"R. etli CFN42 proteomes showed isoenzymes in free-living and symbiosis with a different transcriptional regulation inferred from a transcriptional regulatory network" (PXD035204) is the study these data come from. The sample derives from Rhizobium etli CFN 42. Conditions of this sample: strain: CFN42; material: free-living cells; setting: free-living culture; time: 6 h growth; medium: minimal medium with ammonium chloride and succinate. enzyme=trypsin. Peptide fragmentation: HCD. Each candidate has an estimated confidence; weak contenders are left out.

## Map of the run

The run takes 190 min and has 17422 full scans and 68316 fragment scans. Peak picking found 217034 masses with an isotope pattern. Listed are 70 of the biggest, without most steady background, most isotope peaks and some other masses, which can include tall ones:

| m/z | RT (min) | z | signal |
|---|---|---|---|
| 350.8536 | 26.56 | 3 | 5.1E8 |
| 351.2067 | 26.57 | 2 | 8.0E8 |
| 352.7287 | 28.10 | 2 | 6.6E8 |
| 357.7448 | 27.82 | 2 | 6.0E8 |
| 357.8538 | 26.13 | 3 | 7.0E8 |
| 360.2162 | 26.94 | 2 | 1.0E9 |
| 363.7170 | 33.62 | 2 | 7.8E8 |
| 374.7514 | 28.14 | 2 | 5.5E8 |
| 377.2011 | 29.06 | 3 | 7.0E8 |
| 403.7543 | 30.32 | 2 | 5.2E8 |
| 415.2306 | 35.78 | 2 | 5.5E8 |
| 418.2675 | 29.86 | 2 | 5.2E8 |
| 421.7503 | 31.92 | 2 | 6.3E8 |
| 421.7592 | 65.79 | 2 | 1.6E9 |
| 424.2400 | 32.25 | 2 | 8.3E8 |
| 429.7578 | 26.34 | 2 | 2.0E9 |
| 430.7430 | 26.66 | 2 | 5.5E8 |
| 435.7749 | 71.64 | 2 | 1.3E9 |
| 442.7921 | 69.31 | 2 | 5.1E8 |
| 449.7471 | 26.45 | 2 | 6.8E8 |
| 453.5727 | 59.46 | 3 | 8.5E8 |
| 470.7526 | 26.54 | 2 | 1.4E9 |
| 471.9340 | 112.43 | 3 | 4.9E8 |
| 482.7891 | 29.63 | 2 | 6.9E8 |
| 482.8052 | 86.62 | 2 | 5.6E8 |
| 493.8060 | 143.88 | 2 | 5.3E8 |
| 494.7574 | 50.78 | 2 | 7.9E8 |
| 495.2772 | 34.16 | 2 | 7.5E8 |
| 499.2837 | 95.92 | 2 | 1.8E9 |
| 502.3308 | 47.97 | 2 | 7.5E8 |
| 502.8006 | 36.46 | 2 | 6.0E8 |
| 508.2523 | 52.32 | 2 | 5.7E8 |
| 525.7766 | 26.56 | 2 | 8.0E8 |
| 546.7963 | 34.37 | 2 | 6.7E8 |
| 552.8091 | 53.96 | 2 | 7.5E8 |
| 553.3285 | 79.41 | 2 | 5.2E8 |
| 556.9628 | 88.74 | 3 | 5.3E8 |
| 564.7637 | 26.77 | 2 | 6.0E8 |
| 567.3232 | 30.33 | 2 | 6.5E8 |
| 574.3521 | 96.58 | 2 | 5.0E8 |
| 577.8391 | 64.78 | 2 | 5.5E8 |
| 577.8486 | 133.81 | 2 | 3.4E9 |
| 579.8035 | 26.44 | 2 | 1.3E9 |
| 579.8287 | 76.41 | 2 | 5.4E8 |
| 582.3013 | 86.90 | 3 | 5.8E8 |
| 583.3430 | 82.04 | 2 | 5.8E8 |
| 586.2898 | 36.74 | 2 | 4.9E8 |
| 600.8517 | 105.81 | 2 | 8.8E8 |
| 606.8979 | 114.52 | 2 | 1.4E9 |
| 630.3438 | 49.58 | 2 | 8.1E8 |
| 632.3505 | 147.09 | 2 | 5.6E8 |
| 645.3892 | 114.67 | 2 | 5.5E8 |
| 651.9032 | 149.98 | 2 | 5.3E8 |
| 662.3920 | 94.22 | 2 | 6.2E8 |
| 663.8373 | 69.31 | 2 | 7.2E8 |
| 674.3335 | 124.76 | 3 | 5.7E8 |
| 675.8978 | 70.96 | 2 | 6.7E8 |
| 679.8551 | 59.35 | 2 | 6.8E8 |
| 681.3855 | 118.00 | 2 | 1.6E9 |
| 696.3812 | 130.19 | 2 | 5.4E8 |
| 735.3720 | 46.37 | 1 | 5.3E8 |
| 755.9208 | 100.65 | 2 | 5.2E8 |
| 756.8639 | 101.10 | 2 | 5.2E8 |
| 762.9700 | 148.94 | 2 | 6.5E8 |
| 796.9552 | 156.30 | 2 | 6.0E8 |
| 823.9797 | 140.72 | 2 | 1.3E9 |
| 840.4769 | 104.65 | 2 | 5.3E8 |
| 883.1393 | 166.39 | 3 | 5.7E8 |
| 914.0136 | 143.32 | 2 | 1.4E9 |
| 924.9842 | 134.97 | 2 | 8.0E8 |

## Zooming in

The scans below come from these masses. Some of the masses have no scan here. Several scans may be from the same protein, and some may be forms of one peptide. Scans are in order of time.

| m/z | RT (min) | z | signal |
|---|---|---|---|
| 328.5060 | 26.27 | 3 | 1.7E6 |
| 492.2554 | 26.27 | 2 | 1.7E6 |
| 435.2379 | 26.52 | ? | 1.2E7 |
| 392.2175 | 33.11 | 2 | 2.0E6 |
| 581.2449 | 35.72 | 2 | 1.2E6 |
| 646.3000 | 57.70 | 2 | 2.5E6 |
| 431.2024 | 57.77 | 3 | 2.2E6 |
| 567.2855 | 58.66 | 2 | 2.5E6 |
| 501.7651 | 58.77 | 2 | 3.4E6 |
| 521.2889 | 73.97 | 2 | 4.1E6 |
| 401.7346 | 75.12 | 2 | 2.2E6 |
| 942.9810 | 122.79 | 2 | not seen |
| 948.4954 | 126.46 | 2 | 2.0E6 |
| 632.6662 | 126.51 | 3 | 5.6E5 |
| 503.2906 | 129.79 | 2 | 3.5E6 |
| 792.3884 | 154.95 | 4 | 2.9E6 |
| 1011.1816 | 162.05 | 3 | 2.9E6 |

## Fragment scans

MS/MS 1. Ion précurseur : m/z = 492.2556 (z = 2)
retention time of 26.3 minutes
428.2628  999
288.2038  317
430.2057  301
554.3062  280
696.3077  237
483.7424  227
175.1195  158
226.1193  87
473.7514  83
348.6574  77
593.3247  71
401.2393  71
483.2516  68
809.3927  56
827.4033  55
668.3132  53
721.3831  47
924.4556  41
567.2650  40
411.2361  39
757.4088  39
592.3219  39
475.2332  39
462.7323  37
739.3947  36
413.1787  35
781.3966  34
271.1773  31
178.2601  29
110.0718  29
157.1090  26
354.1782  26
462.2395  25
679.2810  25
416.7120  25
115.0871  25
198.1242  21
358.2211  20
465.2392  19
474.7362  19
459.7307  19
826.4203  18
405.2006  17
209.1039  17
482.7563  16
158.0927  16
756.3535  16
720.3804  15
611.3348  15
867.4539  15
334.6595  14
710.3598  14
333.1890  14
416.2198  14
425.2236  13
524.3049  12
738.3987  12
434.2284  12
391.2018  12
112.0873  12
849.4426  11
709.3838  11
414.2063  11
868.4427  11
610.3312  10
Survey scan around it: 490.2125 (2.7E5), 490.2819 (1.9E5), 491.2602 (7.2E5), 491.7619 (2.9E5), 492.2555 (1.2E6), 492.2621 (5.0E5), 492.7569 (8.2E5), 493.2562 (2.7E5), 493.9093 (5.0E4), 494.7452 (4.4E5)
Assignments: 175.1195 [y1 +R], 288.2038 [y2 +I], 554.3062 [y4 +HE], 827.4033 [y7 +ASD], 414.2063 [y7++], 430.2057 [b4], 567.2650 [b5 +H], 696.3077 [b6 +E], 348.6574 [b6++], 809.3927 [b7 +I], 405.2006 [b7++], 157.1090 [y1-H2O], 158.0927 [y1-NH3], 271.1773 [y2-NH3], 413.1787 [b4-NH3], 679.2810 [b6-NH3], 668.3132 [a6], 781.3966 [a7], 483.2516 [prec-H2O++], 483.7424 [prec-NH3++], 110.0718 [immonium H], 112.0873 [immonium R-NH3]
Leading candidate: RASDHEIR, 99%
From: Blue-light-activated histidine kinase (cheRf, Q2JZL7)

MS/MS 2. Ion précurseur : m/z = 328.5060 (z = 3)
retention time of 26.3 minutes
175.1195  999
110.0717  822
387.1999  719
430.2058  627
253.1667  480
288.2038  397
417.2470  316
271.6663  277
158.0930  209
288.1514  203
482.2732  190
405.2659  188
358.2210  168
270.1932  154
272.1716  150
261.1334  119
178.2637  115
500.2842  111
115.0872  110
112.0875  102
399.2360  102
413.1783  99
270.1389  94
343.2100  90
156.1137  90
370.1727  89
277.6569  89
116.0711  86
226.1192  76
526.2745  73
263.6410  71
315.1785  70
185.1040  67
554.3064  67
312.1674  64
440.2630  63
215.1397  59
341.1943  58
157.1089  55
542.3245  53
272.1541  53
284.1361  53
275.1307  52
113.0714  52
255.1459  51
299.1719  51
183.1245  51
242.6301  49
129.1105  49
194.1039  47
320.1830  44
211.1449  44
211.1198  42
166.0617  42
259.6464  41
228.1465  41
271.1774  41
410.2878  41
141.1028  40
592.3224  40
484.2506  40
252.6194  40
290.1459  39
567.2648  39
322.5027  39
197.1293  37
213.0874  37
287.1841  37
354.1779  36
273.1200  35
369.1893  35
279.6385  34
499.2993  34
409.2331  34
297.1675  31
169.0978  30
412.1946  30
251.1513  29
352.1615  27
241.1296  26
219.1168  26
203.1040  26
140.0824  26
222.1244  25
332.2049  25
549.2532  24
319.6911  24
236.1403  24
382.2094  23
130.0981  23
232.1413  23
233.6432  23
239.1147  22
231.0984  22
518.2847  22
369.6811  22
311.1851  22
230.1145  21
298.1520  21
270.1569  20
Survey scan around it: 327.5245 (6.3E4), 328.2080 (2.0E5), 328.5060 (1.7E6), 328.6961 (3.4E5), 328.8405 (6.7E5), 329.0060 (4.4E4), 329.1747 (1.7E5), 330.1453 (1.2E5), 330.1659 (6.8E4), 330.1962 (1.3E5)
Same neutral mass as scan 1, in a different charge state and at about the same time. The peaks in common include scan 1's b4, b5, y1, y2 and y4.
Assignments: 175.1195 [y1 +R], 288.2038 [y2 +I], 417.2470 [y3 +E], 554.3064 [y4 +H], 277.6569 [y4++], 228.1465 [b2 +RA], 315.1785 [b3 +S], 158.0930 [b3++], 430.2058 [b4 +D], 567.2648 [b5 +H], 284.1361 [b5++], 157.1089 [y1-H2O], 270.1932 [y2-H2O], 271.1774 [y2-NH3], 399.2360 [y3-H2O], 369.6811 [y6-H2O++], 370.1727 [y6-NH3++], 211.1198 [b2-NH3], 297.1675 [b3-H2O], 298.1520 [b3-NH3], 412.1946 [b4-H2O], 413.1783 [b4-NH3], 549.2532 [b5-H2O], 275.1307 [b5-H2O++], 287.1841 [a3], 322.5027 [prec-H2O+++], 110.0717 [immonium H], 112.0875 [immonium R-NH3]
Leading candidate: RASDHEIR, 99%
From: Blue-light-activated histidine kinase (cheRf, Q2JZL7)

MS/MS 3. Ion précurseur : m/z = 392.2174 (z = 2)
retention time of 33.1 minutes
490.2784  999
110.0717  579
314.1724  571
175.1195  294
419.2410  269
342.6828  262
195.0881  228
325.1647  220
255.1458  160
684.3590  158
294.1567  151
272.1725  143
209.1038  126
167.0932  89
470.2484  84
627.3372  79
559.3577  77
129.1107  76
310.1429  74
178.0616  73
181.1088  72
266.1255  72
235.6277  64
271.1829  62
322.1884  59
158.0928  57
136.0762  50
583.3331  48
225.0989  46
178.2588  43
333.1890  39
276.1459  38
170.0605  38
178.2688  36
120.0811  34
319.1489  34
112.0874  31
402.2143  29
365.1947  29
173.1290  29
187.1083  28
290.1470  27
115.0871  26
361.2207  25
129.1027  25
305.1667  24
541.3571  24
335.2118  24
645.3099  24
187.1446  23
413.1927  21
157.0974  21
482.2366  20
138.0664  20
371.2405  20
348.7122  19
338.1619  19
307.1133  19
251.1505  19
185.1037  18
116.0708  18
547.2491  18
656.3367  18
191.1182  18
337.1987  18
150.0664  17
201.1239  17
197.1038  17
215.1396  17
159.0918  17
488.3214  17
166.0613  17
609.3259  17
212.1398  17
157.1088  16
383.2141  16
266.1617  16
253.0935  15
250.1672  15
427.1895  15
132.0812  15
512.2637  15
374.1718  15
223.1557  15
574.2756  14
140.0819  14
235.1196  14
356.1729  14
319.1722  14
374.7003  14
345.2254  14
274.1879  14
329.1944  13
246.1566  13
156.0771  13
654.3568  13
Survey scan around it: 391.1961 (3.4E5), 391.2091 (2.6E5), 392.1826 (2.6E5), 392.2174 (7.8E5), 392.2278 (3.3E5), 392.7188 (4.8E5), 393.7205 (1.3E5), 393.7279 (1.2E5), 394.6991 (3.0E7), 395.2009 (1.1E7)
Assignments: 175.1195 [y1 +R], 272.1725 [y2 +P], 419.2410 [y3 +F], 490.2784 [y4 +A], 627.3372 [y5 +H], 314.1724 [y5++], 684.3590 [y6 +G], 342.6828 [y6++], 157.0974 [b2 +VG], 294.1567 [b3 +H], 365.1947 [b4 +A], 512.2637 [b5 +F], 157.1088 [y1-H2O], 158.0928 [y1-NH3], 255.1458 [y2-NH3], 402.2143 [y3-NH3], 276.1459 [b3-H2O], 129.1027 [a2], 266.1617 [a3], 337.1987 [a4], 383.2141 [prec-H2O++], 167.0932 [internal-GH-CO], 181.1088 [internal-HA-CO], 195.0881 [internal-GH], 209.1038 [internal-HA], 266.1255 [internal-GHA], 356.1729 [internal-HAF], 413.1927 [internal-GHAF], 110.0717 [immonium H], 112.0874 [immonium R-NH3], 120.0811 [immonium F]
Leading candidate: VGHAFPR, 99%
From: Probable oxidoreductase protein (RHE_CH01729, Q2K9G2)

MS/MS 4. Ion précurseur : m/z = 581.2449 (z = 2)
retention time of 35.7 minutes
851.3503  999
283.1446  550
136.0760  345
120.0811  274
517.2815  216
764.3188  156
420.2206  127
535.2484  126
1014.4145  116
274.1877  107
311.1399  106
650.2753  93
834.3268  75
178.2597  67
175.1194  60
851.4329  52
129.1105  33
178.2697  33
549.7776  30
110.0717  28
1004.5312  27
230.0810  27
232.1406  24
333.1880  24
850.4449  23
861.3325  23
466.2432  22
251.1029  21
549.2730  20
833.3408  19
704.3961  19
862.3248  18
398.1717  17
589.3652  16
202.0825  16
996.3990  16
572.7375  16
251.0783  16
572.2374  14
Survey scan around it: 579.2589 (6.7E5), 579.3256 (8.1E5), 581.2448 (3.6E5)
Assignments: 175.1194 [y1 +R], 232.1406 [y2 +G], 333.1880 [y3 +T], 420.2206 [y4 +S], 535.2484 [y5 +D], 650.2753 [y6 +D], 764.3188 [y7 +N], 851.3503 [y8 +S], 1014.4145 [y9 +Y], 311.1399 [b2 +FY], 398.1717 [b3 +S], 833.3408 [y8-H2O], 834.3268 [y8-NH3], 996.3990 [y9-H2O], 283.1446 [a2], 572.2374 [prec-H2O++], 572.7375 [prec-NH3++], 202.0825 [internal-SN], 251.1029 [internal-YS], 120.0811 [immonium F], 136.0760 [immonium Y]
Leading candidate: FYSNDDSTGR, 99%
From: Probable oxidoreductase protein (RHE_CH01729, Q2K9G2)

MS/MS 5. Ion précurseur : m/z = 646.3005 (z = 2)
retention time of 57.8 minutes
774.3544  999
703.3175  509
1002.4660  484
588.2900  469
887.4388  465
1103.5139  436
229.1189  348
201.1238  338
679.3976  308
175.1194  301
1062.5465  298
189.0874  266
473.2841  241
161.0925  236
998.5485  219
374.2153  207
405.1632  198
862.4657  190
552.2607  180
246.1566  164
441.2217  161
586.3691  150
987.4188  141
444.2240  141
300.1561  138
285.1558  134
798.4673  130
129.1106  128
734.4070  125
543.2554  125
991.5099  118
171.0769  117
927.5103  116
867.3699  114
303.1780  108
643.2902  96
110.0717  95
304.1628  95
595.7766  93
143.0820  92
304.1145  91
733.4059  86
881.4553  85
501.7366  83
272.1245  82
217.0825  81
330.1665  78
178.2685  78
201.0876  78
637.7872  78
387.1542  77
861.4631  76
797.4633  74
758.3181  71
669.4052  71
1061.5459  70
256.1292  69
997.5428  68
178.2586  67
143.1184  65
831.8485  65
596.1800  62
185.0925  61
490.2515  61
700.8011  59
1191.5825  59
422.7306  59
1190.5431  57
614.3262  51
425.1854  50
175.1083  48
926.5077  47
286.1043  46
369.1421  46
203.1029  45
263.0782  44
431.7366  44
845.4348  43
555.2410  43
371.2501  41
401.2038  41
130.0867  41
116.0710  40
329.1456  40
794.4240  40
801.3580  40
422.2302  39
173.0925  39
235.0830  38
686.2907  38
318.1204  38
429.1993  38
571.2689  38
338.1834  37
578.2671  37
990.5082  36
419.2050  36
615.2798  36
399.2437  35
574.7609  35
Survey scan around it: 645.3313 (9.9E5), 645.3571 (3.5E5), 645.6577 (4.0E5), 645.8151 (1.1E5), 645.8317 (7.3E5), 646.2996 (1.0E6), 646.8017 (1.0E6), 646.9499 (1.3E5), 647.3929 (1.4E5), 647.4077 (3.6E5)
Assignments: 175.1194 [y1 +R], 304.1628 [y2 +E], 441.2217 [y3 +H], 588.2900 [y4 +F], 703.3175 [y5 +D], 774.3544 [y6 +A], 887.4388 [y7 +L], 444.2240 [y7++], 1002.4660 [y8 +D], 501.7366 [y8++], 1103.5139 [y9 +T], 552.2607 [y9++], 1190.5431 [y10 +S], 595.7766 [y10++], 189.0874 [b2 +TS], 405.1632 [b4 +TD], 543.2554 [y9-H2O++], 171.0769 [b2-H2O], 272.1245 [b3-H2O], 387.1542 [b4-H2O], 571.2689 [b6-H2O], 161.0925 [a2], 637.7872 [prec-NH3++], 201.1238 [internal-DL-CO], 217.0825 [internal-TD], 229.1189 [internal-DL], 286.1043 [internal-STD-H2O], 300.1561 [internal-DLA], 304.1145 [internal-STD], 330.1665 [internal-TDL], 401.2038 [internal-TDLA], 110.0717 [immonium H]
Leading candidate: TSTDLADFHER, 99%
From: Blue-light-activated histidine kinase (cheRf, Q2JZL7)

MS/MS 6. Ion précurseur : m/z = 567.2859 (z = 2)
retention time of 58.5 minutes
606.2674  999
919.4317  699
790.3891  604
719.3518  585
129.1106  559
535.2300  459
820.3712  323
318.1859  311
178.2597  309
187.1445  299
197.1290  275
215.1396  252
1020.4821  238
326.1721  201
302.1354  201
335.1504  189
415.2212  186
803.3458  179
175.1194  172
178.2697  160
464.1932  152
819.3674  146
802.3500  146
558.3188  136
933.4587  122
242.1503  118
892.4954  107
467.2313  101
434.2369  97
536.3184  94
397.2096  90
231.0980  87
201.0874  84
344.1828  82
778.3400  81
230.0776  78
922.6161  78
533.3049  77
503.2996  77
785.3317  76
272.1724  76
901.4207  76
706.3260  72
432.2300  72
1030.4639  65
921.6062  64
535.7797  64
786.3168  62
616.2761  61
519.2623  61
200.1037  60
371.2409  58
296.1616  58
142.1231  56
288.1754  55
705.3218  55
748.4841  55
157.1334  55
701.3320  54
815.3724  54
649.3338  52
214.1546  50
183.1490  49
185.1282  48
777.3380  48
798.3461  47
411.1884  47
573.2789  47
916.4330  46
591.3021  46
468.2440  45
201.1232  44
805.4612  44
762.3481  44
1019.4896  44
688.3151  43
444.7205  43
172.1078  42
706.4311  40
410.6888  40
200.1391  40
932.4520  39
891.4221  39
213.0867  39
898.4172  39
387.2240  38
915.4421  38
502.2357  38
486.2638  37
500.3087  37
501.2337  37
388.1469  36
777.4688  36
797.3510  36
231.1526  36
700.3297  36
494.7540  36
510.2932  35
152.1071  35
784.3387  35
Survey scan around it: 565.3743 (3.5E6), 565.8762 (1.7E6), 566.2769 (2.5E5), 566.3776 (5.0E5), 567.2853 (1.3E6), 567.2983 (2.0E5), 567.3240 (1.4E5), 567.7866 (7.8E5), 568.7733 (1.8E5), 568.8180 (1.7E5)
Assignments: 175.1194 [y1 +R], 335.1504 [y2 +C[+57.0215]], 464.1932 [y3 +E], 535.2300 [y4 +A], 606.2674 [y5 +A], 719.3518 [y6 +L], 790.3891 [y7 +A], 919.4317 [y8 +E], 1020.4821 [y9 +T], 215.1396 [b2 +LT], 344.1828 [b3 +E], 415.2212 [b4 +A], 901.4207 [y8-H2O], 502.2357 [y9-NH3++], 197.1290 [b2-H2O], 326.1721 [b3-H2O], 397.2096 [b4-H2O], 510.2932 [b5-H2O], 187.1445 [a2], 387.2240 [a4], 157.1334 [internal-AL-CO], 185.1282 [internal-AL], 201.0874 [internal-EA], 213.0867 [internal-TE-H2O], 231.0980 [internal-TE], 302.1354 [internal-TEA]
Leading candidate: LTEALAAEC[+57.0215]R, 99%
From: 3-oxoacyl-[acyl-carrier protein] reductase protein (RHE_CH03727, Q2K3V4)

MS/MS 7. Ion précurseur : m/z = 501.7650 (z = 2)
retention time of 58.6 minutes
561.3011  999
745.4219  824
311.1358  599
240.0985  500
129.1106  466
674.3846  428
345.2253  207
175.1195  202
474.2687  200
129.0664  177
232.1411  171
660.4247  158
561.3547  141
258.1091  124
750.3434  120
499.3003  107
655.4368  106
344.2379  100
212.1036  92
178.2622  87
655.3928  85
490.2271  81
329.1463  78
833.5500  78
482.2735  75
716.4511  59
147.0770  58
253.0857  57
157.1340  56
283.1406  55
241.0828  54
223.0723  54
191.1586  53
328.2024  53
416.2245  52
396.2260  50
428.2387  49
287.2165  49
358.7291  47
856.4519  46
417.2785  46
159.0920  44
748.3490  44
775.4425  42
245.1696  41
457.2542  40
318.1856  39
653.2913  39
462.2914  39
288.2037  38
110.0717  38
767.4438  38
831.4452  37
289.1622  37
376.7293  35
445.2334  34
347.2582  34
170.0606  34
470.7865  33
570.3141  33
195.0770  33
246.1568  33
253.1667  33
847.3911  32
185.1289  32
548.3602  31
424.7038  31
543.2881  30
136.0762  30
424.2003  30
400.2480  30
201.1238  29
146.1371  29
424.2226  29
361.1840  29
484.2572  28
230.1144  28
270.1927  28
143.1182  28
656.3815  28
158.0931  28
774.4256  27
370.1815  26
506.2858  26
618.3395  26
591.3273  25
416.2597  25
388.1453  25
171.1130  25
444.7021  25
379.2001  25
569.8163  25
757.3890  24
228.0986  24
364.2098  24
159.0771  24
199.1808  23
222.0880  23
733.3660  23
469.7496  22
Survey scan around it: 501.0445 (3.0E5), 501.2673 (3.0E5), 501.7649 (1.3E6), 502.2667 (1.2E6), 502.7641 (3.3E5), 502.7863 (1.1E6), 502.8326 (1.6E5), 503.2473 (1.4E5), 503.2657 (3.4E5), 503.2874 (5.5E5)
Assignments: 175.1195 [y1 +R], 232.1411 [y2 +G], 345.2253 [y3 +I], 474.2687 [y4 +E], 561.3011 [y5 +S], 674.3846 [y6 +L], 745.4219 [y7 +A], 258.1091 [b2 +EQ], 329.1463 [b3 +A], 158.0931 [y1-NH3], 328.2024 [y3-NH3], 543.2881 [y5-H2O], 364.2098 [y7-H2O++], 856.4519 [y8-NH3], 428.2387 [y8-H2O++], 240.0985 [b2-H2O], 241.0828 [b2-NH3], 311.1358 [b3-H2O], 424.2226 [b4-H2O], 230.1144 [a2], 143.1182 [internal-IG-CO], 157.1340 [internal-AL-CO], 171.1130 [internal-IG], 185.1289 [internal-AL], 201.1238 [internal-LS]
Leading candidate: EQALSEIGR, 99%
From: Blue-light-activated histidine kinase (cheRf, Q2JZL7)

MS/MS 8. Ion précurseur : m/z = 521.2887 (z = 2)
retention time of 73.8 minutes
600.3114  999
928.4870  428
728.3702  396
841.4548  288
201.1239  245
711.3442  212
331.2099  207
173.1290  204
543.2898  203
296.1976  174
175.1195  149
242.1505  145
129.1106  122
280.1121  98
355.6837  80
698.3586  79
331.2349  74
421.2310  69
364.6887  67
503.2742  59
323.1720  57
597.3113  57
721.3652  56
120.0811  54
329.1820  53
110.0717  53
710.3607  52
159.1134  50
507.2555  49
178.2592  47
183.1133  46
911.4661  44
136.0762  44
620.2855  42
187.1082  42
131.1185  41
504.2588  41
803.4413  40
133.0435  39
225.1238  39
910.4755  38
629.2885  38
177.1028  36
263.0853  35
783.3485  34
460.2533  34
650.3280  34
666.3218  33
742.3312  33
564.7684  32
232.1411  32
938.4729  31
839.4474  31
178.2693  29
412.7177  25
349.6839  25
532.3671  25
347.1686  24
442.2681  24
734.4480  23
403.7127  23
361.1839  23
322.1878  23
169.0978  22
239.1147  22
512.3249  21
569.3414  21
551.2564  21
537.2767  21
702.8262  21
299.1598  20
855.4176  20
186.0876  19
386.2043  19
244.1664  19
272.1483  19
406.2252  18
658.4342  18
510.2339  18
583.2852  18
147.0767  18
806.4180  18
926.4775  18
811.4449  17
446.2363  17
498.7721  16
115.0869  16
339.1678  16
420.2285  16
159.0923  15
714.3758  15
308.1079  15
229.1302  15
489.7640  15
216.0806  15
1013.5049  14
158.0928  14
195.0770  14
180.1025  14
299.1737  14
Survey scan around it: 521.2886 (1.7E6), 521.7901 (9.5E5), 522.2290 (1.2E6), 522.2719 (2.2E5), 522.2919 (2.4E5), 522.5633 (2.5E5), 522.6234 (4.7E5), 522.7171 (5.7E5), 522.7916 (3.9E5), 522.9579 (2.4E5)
Assignments: 175.1195 [y1 +R], 331.2099 [y3 +GV], 446.2363 [y4 +D], 543.2898 [y5 +P], 272.1483 [y5++], 600.3114 [y6 +G], 728.3702 [y7 +Q], 364.6887 [y7++], 841.4548 [y8 +L], 421.2310 [y8++], 928.4870 [y9 +S], 201.1239 [b2 +IS], 442.2681 [b4 +LQ], 158.0928 [y1-NH3], 583.2852 [y6-NH3], 710.3607 [y7-H2O], 711.3442 [y7-NH3], 355.6837 [y7-H2O++], 412.7177 [y8-NH3++], 910.4755 [y9-H2O], 911.4661 [y9-NH3], 183.1133 [b2-H2O], 296.1976 [b3-H2O], 173.1290 [a2], 186.0876 [internal-QG], 242.1505 [internal-LQ], 299.1737 [internal-LQG], 329.1820 [internal-SLQ], 386.2043 [internal-SLQG]
Leading candidate: ISLQGPDGVR, 99%
From: Blue-light-activated histidine kinase (cheRf, Q2JZL7)
Apparently also in the isolation window: C[+57.0215]FEDSDITHVEGR [z=3] - 232.1411 [y2], 308.1079 [b2], 361.1839 [y3], 460.2533 [y4], 597.3113 [y5], 698.3586 [y6], 811.4449 [y7], 926.4775 [y8], 1013.5049 [y9]

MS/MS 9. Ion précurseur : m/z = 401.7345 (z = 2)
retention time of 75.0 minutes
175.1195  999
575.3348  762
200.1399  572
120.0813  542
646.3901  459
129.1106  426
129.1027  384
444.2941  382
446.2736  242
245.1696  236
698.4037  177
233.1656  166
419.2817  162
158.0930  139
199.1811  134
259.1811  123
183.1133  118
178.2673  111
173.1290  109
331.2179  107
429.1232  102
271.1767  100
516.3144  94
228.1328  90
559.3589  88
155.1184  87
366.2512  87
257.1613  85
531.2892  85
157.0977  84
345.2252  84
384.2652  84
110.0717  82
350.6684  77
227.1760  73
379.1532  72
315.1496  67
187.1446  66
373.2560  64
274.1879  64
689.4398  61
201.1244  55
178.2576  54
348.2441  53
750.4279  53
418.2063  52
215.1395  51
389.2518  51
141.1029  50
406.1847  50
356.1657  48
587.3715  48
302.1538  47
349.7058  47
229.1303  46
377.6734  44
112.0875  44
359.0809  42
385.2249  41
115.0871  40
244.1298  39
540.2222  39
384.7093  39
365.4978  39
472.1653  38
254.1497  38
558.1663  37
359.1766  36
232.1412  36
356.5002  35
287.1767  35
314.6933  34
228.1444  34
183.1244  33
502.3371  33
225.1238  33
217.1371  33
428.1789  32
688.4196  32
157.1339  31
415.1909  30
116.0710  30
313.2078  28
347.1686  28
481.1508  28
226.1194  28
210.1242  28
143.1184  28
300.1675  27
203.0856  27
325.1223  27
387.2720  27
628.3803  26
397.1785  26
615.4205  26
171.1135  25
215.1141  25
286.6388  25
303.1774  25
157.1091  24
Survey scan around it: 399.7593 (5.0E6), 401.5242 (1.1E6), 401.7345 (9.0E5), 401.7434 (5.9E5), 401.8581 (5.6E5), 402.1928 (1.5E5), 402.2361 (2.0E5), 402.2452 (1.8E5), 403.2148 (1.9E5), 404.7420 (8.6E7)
Assignments: 175.1195 [y1 +R], 274.1879 [y2 +V], 373.2560 [y3 +V], 444.2941 [y4 +A], 575.3348 [y5 +M], 688.4196 [y6 +L], 228.1328 [b2 +NL], 359.1766 [b3 +M], 157.1091 [y1-H2O], 158.0930 [y1-NH3], 257.1613 [y2-NH3], 210.1242 [b2-H2O], 200.1399 [a2], 302.1538 [internal-MAV], 112.0875 [immonium R-NH3]
Leading candidate: NLMAVVR, 99%
From: Blue-light-activated histidine kinase (cheRf, Q2JZL7)

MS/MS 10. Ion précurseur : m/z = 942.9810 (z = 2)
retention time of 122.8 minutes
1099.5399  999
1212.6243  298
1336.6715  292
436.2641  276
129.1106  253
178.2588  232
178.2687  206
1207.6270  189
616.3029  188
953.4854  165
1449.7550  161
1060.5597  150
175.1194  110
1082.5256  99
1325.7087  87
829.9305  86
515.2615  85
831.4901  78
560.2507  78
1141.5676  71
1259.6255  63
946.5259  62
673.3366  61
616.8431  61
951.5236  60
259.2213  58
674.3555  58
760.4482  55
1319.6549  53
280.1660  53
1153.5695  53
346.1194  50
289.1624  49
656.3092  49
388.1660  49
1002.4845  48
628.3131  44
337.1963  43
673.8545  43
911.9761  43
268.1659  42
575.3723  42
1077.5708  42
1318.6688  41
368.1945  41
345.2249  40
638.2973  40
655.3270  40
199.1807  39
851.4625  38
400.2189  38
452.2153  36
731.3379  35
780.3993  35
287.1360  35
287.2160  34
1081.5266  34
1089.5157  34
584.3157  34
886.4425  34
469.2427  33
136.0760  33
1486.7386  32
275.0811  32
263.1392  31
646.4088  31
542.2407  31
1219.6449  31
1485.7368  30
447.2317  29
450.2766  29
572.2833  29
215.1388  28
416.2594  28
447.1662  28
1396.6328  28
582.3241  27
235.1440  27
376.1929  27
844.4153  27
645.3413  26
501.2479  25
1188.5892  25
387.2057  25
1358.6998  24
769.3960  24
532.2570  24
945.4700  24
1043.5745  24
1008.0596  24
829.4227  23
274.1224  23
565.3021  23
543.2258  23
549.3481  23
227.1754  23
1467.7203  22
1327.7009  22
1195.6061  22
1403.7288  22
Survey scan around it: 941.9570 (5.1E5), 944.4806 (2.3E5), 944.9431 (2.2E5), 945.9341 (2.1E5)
Assignments: 175.1194 [y1 +R], 289.1624 [y2 +N], 515.2615 [y4 +PE], 616.3029 [y5 +T], 731.3379 [y6 +D], 844.4153 [y7 +I], 945.4700 [y8 +T], 1002.4845 [y9 +G], 1099.5399 [y10 +P], 1212.6243 [y11 +L], 1325.7087 [y12 +I], 1485.7368 [y13 +C[+57.0215]], 886.4425 [y16++ +TAN], 215.1388 [b2 +IT], 400.2189 [b4 +AN], 560.2507 [b5 +C[+57.0215]], 673.3366 [b6 +I], 1081.5266 [y10-H2O], 1082.5256 [y10-NH3], 1195.6061 [y11-NH3], 1467.7203 [y13-H2O], 268.1659 [b3-H2O], 542.2407 [b5-H2O], 543.2258 [b5-NH3], 655.3270 [b6-H2O], 656.3092 [b6-NH3], 769.3960 [b7-NH3], 1449.7550 [b14-H2O], 532.2570 [a5], 645.3413 [a6], 287.1360 [internal-TAN], 346.1194 [internal-ANC[+57.0215]], 387.2057 [internal-C[+57.0215]IL], 388.1660 [internal-NC[+57.0215]I], 447.1662 [internal-TANC[+57.0215]], 501.2479 [internal-NC[+57.0215]IL], 1486.7386 [y13 13C]
Leading candidate: ITANC[+57.0215]ILPGTIDTPENR, 99%
From: 3-oxoacyl-[acyl-carrier protein] reductase protein (RHE_CH03727, Q2K3V4)

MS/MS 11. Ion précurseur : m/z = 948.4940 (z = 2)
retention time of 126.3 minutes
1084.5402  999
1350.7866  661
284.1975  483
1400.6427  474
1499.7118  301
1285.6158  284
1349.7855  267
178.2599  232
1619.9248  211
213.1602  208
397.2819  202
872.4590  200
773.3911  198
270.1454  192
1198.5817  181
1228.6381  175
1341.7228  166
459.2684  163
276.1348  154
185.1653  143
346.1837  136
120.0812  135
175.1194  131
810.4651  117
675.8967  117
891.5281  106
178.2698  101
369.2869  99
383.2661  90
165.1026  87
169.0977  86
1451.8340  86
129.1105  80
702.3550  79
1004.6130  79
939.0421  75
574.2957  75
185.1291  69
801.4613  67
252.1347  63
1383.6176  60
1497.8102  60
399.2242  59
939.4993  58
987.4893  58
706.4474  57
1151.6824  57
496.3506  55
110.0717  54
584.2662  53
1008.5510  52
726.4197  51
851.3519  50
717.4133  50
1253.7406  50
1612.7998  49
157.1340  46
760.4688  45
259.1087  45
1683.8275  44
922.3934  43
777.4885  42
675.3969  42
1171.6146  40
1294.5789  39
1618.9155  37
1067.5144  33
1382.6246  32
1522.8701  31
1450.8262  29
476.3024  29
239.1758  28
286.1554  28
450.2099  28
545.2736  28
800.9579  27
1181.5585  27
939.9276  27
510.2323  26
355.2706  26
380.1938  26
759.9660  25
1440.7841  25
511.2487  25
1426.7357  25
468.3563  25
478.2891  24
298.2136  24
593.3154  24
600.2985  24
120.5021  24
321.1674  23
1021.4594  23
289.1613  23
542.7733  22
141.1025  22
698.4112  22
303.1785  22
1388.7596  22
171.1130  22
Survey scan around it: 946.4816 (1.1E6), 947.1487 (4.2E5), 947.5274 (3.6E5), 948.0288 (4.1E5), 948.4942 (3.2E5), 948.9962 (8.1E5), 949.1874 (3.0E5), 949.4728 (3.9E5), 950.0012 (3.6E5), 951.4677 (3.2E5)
Assignments: 175.1194 [y1 +R], 289.1613 [y2 +N], 346.1837 [y3 +G], 459.2684 [y4 +I], 574.2957 [y5 +D], 702.3550 [y6 +Q], 773.3911 [y7 +A], 872.4590 [y8 +V], 987.4893 [y9 +D], 1084.5402 [y10 +P], 542.7733 [y10++], 1198.5817 [y11 +N], 1285.6158 [y12 +S], 1400.6427 [y13 +D], 1499.7118 [y14 +V], 1612.7998 [y15 +L], 1683.8275 [y16 +A], 213.1602 [b2 +IV], 284.1975 [b3 +A], 397.2819 [b4 +L], 496.3506 [b5 +V], 698.4112 [b7 +DS], 1067.5144 [y10-NH3], 1181.5585 [y11-NH3], 1382.6246 [y13-H2O], 1383.6176 [y13-NH3], 185.1653 [a2], 369.2869 [a4], 468.3563 [a5], 939.4993 [prec-H2O++], 157.1340 [internal-AL-CO], 171.1130 [internal-VA], 185.1291 [internal-AL], 383.2661 [internal-VALV], 399.2242 [internal-ALVD], 511.2487 [internal-PDVAQ]
Leading candidate: IVALVDSNPDVAQDIGNR, 99%
From: Probable oxidoreductase protein (RHE_CH01729, Q2K9G2)

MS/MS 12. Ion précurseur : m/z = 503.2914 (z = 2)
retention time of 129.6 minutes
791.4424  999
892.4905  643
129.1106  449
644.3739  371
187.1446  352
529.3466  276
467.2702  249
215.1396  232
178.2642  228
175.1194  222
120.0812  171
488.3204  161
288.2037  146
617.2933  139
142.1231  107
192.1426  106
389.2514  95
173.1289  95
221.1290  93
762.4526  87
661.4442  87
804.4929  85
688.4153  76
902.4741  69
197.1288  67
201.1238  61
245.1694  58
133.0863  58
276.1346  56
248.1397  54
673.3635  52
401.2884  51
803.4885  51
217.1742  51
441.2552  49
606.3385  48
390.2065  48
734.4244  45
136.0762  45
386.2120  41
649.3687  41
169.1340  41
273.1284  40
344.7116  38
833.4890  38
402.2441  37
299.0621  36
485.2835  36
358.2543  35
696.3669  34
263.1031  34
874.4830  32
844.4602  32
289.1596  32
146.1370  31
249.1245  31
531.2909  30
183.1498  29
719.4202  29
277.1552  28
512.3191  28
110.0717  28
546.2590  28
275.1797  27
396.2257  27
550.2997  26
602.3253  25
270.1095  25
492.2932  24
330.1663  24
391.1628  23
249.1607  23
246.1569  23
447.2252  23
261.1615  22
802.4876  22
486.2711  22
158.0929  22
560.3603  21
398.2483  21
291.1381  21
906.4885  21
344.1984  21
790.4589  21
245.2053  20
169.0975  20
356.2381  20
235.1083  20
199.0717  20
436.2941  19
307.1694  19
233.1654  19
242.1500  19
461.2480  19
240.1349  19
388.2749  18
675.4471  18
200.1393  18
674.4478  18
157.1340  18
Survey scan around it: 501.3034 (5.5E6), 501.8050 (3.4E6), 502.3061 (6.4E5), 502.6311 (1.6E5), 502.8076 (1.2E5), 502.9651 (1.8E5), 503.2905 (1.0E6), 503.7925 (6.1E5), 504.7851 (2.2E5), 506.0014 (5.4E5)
Assignments: 175.1194 [y1 +R], 288.2037 [y2 +I], 401.2884 [y3 +L], 529.3466 [y4 +Q], 644.3739 [y5 +D], 791.4424 [y6 +F], 396.2257 [y6++], 892.4905 [y7 +T], 215.1396 [b2 +IT], 158.0929 [y1-NH3], 512.3191 [y4-NH3], 874.4830 [y7-H2O], 197.1288 [b2-H2O], 344.1984 [b3-H2O], 187.1446 [a2], 221.1290 [internal-TF-CO], 235.1083 [internal-FD-CO], 242.1500 [internal-QL], 249.1245 [internal-TF], 263.1031 [internal-FD], 391.1628 [internal-FDQ], 120.0812 [immonium F]
Leading candidate: ITFDQLIR, 99%
From: Blue-light-activated histidine kinase (cheRf, Q2JZL7)

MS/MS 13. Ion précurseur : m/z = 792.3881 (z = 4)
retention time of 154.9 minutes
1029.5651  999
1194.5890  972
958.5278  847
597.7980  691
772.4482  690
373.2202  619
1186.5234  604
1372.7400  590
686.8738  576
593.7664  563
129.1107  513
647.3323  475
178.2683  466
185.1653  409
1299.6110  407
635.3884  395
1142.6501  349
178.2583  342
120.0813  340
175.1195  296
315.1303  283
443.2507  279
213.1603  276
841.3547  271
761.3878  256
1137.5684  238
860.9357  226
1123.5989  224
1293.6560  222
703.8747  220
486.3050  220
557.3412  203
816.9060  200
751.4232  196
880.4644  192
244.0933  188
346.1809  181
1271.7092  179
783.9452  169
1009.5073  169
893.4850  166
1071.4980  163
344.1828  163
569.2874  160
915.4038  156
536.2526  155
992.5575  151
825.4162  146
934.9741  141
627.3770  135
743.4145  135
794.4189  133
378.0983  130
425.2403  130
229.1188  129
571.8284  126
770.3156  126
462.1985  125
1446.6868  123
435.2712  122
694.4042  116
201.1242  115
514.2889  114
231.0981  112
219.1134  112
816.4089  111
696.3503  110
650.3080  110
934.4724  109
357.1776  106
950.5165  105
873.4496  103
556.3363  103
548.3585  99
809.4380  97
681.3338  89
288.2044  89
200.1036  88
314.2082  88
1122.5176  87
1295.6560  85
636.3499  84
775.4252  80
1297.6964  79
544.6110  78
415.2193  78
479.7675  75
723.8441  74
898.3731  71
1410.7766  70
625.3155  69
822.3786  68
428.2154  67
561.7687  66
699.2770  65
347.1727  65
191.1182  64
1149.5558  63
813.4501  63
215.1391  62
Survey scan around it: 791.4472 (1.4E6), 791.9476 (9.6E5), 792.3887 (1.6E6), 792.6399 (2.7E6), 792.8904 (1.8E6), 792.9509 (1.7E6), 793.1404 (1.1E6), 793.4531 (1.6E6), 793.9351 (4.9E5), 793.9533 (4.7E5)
Assignments: no ion series assigned
Leading candidate: no reliable match
Part of the spectrum fits: VITELAWHSLFIR [z=2] - 175.1195 [y1], 213.1603 [b2], 288.2044 [y2], 314.2082 [b3], 435.2712 [y3], 443.2507 [b4], 548.3585 [y4], 556.3363 [b5], 635.3884 [y5], 772.4482 [y6], 813.4501 [b7], 958.5278 [y7], 1029.5651 [y8], 1142.6501 [y9], 1297.6964 [b11], 1372.7400 [y11], 1410.7766 [b12]

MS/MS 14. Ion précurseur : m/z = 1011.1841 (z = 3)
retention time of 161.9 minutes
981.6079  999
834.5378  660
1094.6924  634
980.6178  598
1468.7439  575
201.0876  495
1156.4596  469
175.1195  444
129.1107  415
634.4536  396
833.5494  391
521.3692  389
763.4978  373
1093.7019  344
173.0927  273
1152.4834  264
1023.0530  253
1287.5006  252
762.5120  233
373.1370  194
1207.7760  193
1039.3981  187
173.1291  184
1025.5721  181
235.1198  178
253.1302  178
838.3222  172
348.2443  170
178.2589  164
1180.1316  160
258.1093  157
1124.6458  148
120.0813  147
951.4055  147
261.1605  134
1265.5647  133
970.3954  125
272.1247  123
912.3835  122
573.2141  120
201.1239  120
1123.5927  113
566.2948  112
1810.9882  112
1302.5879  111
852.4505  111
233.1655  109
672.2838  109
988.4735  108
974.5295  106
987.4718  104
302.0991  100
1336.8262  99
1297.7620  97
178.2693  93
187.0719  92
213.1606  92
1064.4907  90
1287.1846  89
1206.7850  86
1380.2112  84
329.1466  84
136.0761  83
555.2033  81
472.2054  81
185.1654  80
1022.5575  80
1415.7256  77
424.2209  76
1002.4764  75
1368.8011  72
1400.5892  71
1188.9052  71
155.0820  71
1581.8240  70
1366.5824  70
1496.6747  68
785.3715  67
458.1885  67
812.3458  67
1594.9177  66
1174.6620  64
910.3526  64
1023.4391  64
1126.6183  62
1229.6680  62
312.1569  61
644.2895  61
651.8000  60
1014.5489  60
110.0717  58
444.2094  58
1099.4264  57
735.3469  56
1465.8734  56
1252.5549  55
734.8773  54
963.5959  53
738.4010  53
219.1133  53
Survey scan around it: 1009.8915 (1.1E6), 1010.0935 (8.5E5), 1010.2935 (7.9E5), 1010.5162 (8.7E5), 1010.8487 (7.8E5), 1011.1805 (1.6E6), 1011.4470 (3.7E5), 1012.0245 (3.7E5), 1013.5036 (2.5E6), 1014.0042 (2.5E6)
Assignments: no ion series assigned
Leading candidate: no peptide assigned

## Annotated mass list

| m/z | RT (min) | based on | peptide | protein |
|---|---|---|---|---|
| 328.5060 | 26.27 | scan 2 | RASDHEIR | cheRf |
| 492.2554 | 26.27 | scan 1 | RASDHEIR | cheRf |
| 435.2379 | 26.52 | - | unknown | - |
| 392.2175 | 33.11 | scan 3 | VGHAFPR | Probable oxidoreductase protein (Q2K9G2) |
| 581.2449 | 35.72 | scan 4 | FYSNDDSTGR | Probable oxidoreductase protein (Q2K9G2) |
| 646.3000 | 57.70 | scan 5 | TSTDLADFHER | cheRf |
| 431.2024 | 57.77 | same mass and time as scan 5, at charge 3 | TSTDLADFHER | cheRf |
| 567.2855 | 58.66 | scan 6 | LTEALAAEC[+57.0215]R | 3-oxoacyl-[acyl-carrier protein] reductase protein (Q2K3V4) |
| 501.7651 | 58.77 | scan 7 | EQALSEIGR | cheRf |
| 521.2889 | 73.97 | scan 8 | ISLQGPDGVR | cheRf |
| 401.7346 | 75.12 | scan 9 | NLMAVVR | cheRf |
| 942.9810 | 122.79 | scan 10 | ITANC[+57.0215]ILPGTIDTPENR | 3-oxoacyl-[acyl-carrier protein] reductase protein (Q2K3V4) |
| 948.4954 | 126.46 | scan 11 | IVALVDSNPDVAQDIGNR | Probable oxidoreductase protein (Q2K9G2) |
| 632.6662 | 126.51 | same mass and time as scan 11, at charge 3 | IVALVDSNPDVAQDIGNR | Probable oxidoreductase protein (Q2K9G2) |
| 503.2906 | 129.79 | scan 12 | ITFDQLIR | cheRf |
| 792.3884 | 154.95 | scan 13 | unknown | - |
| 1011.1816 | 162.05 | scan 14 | unknown | - |

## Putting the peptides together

- Scans 1, 2, 5, 7, 8, 9 and 12: 6 peptides of Blue-light-activated histidine kinase (cheRf, Q2JZL7). These scans cover residues 1045-1053, 1068-1075, 1124-1130, 1139-1149, 1173-1180 and 1196-1205 of its 1324 residues.
- Scans 3, 4 and 11: 3 peptides of Probable oxidoreductase protein (RHE_CH01729, Q2K9G2). These scans cover residues 39-56, 130-136 and 299-308 of its 389 residues.
- Scans 6 and 10: 2 peptides of 3-oxoacyl-[acyl-carrier protein] reductase protein (RHE_CH03727, Q2K3V4). These scans cover residues 163-172 and 176-192 of its 235 residues.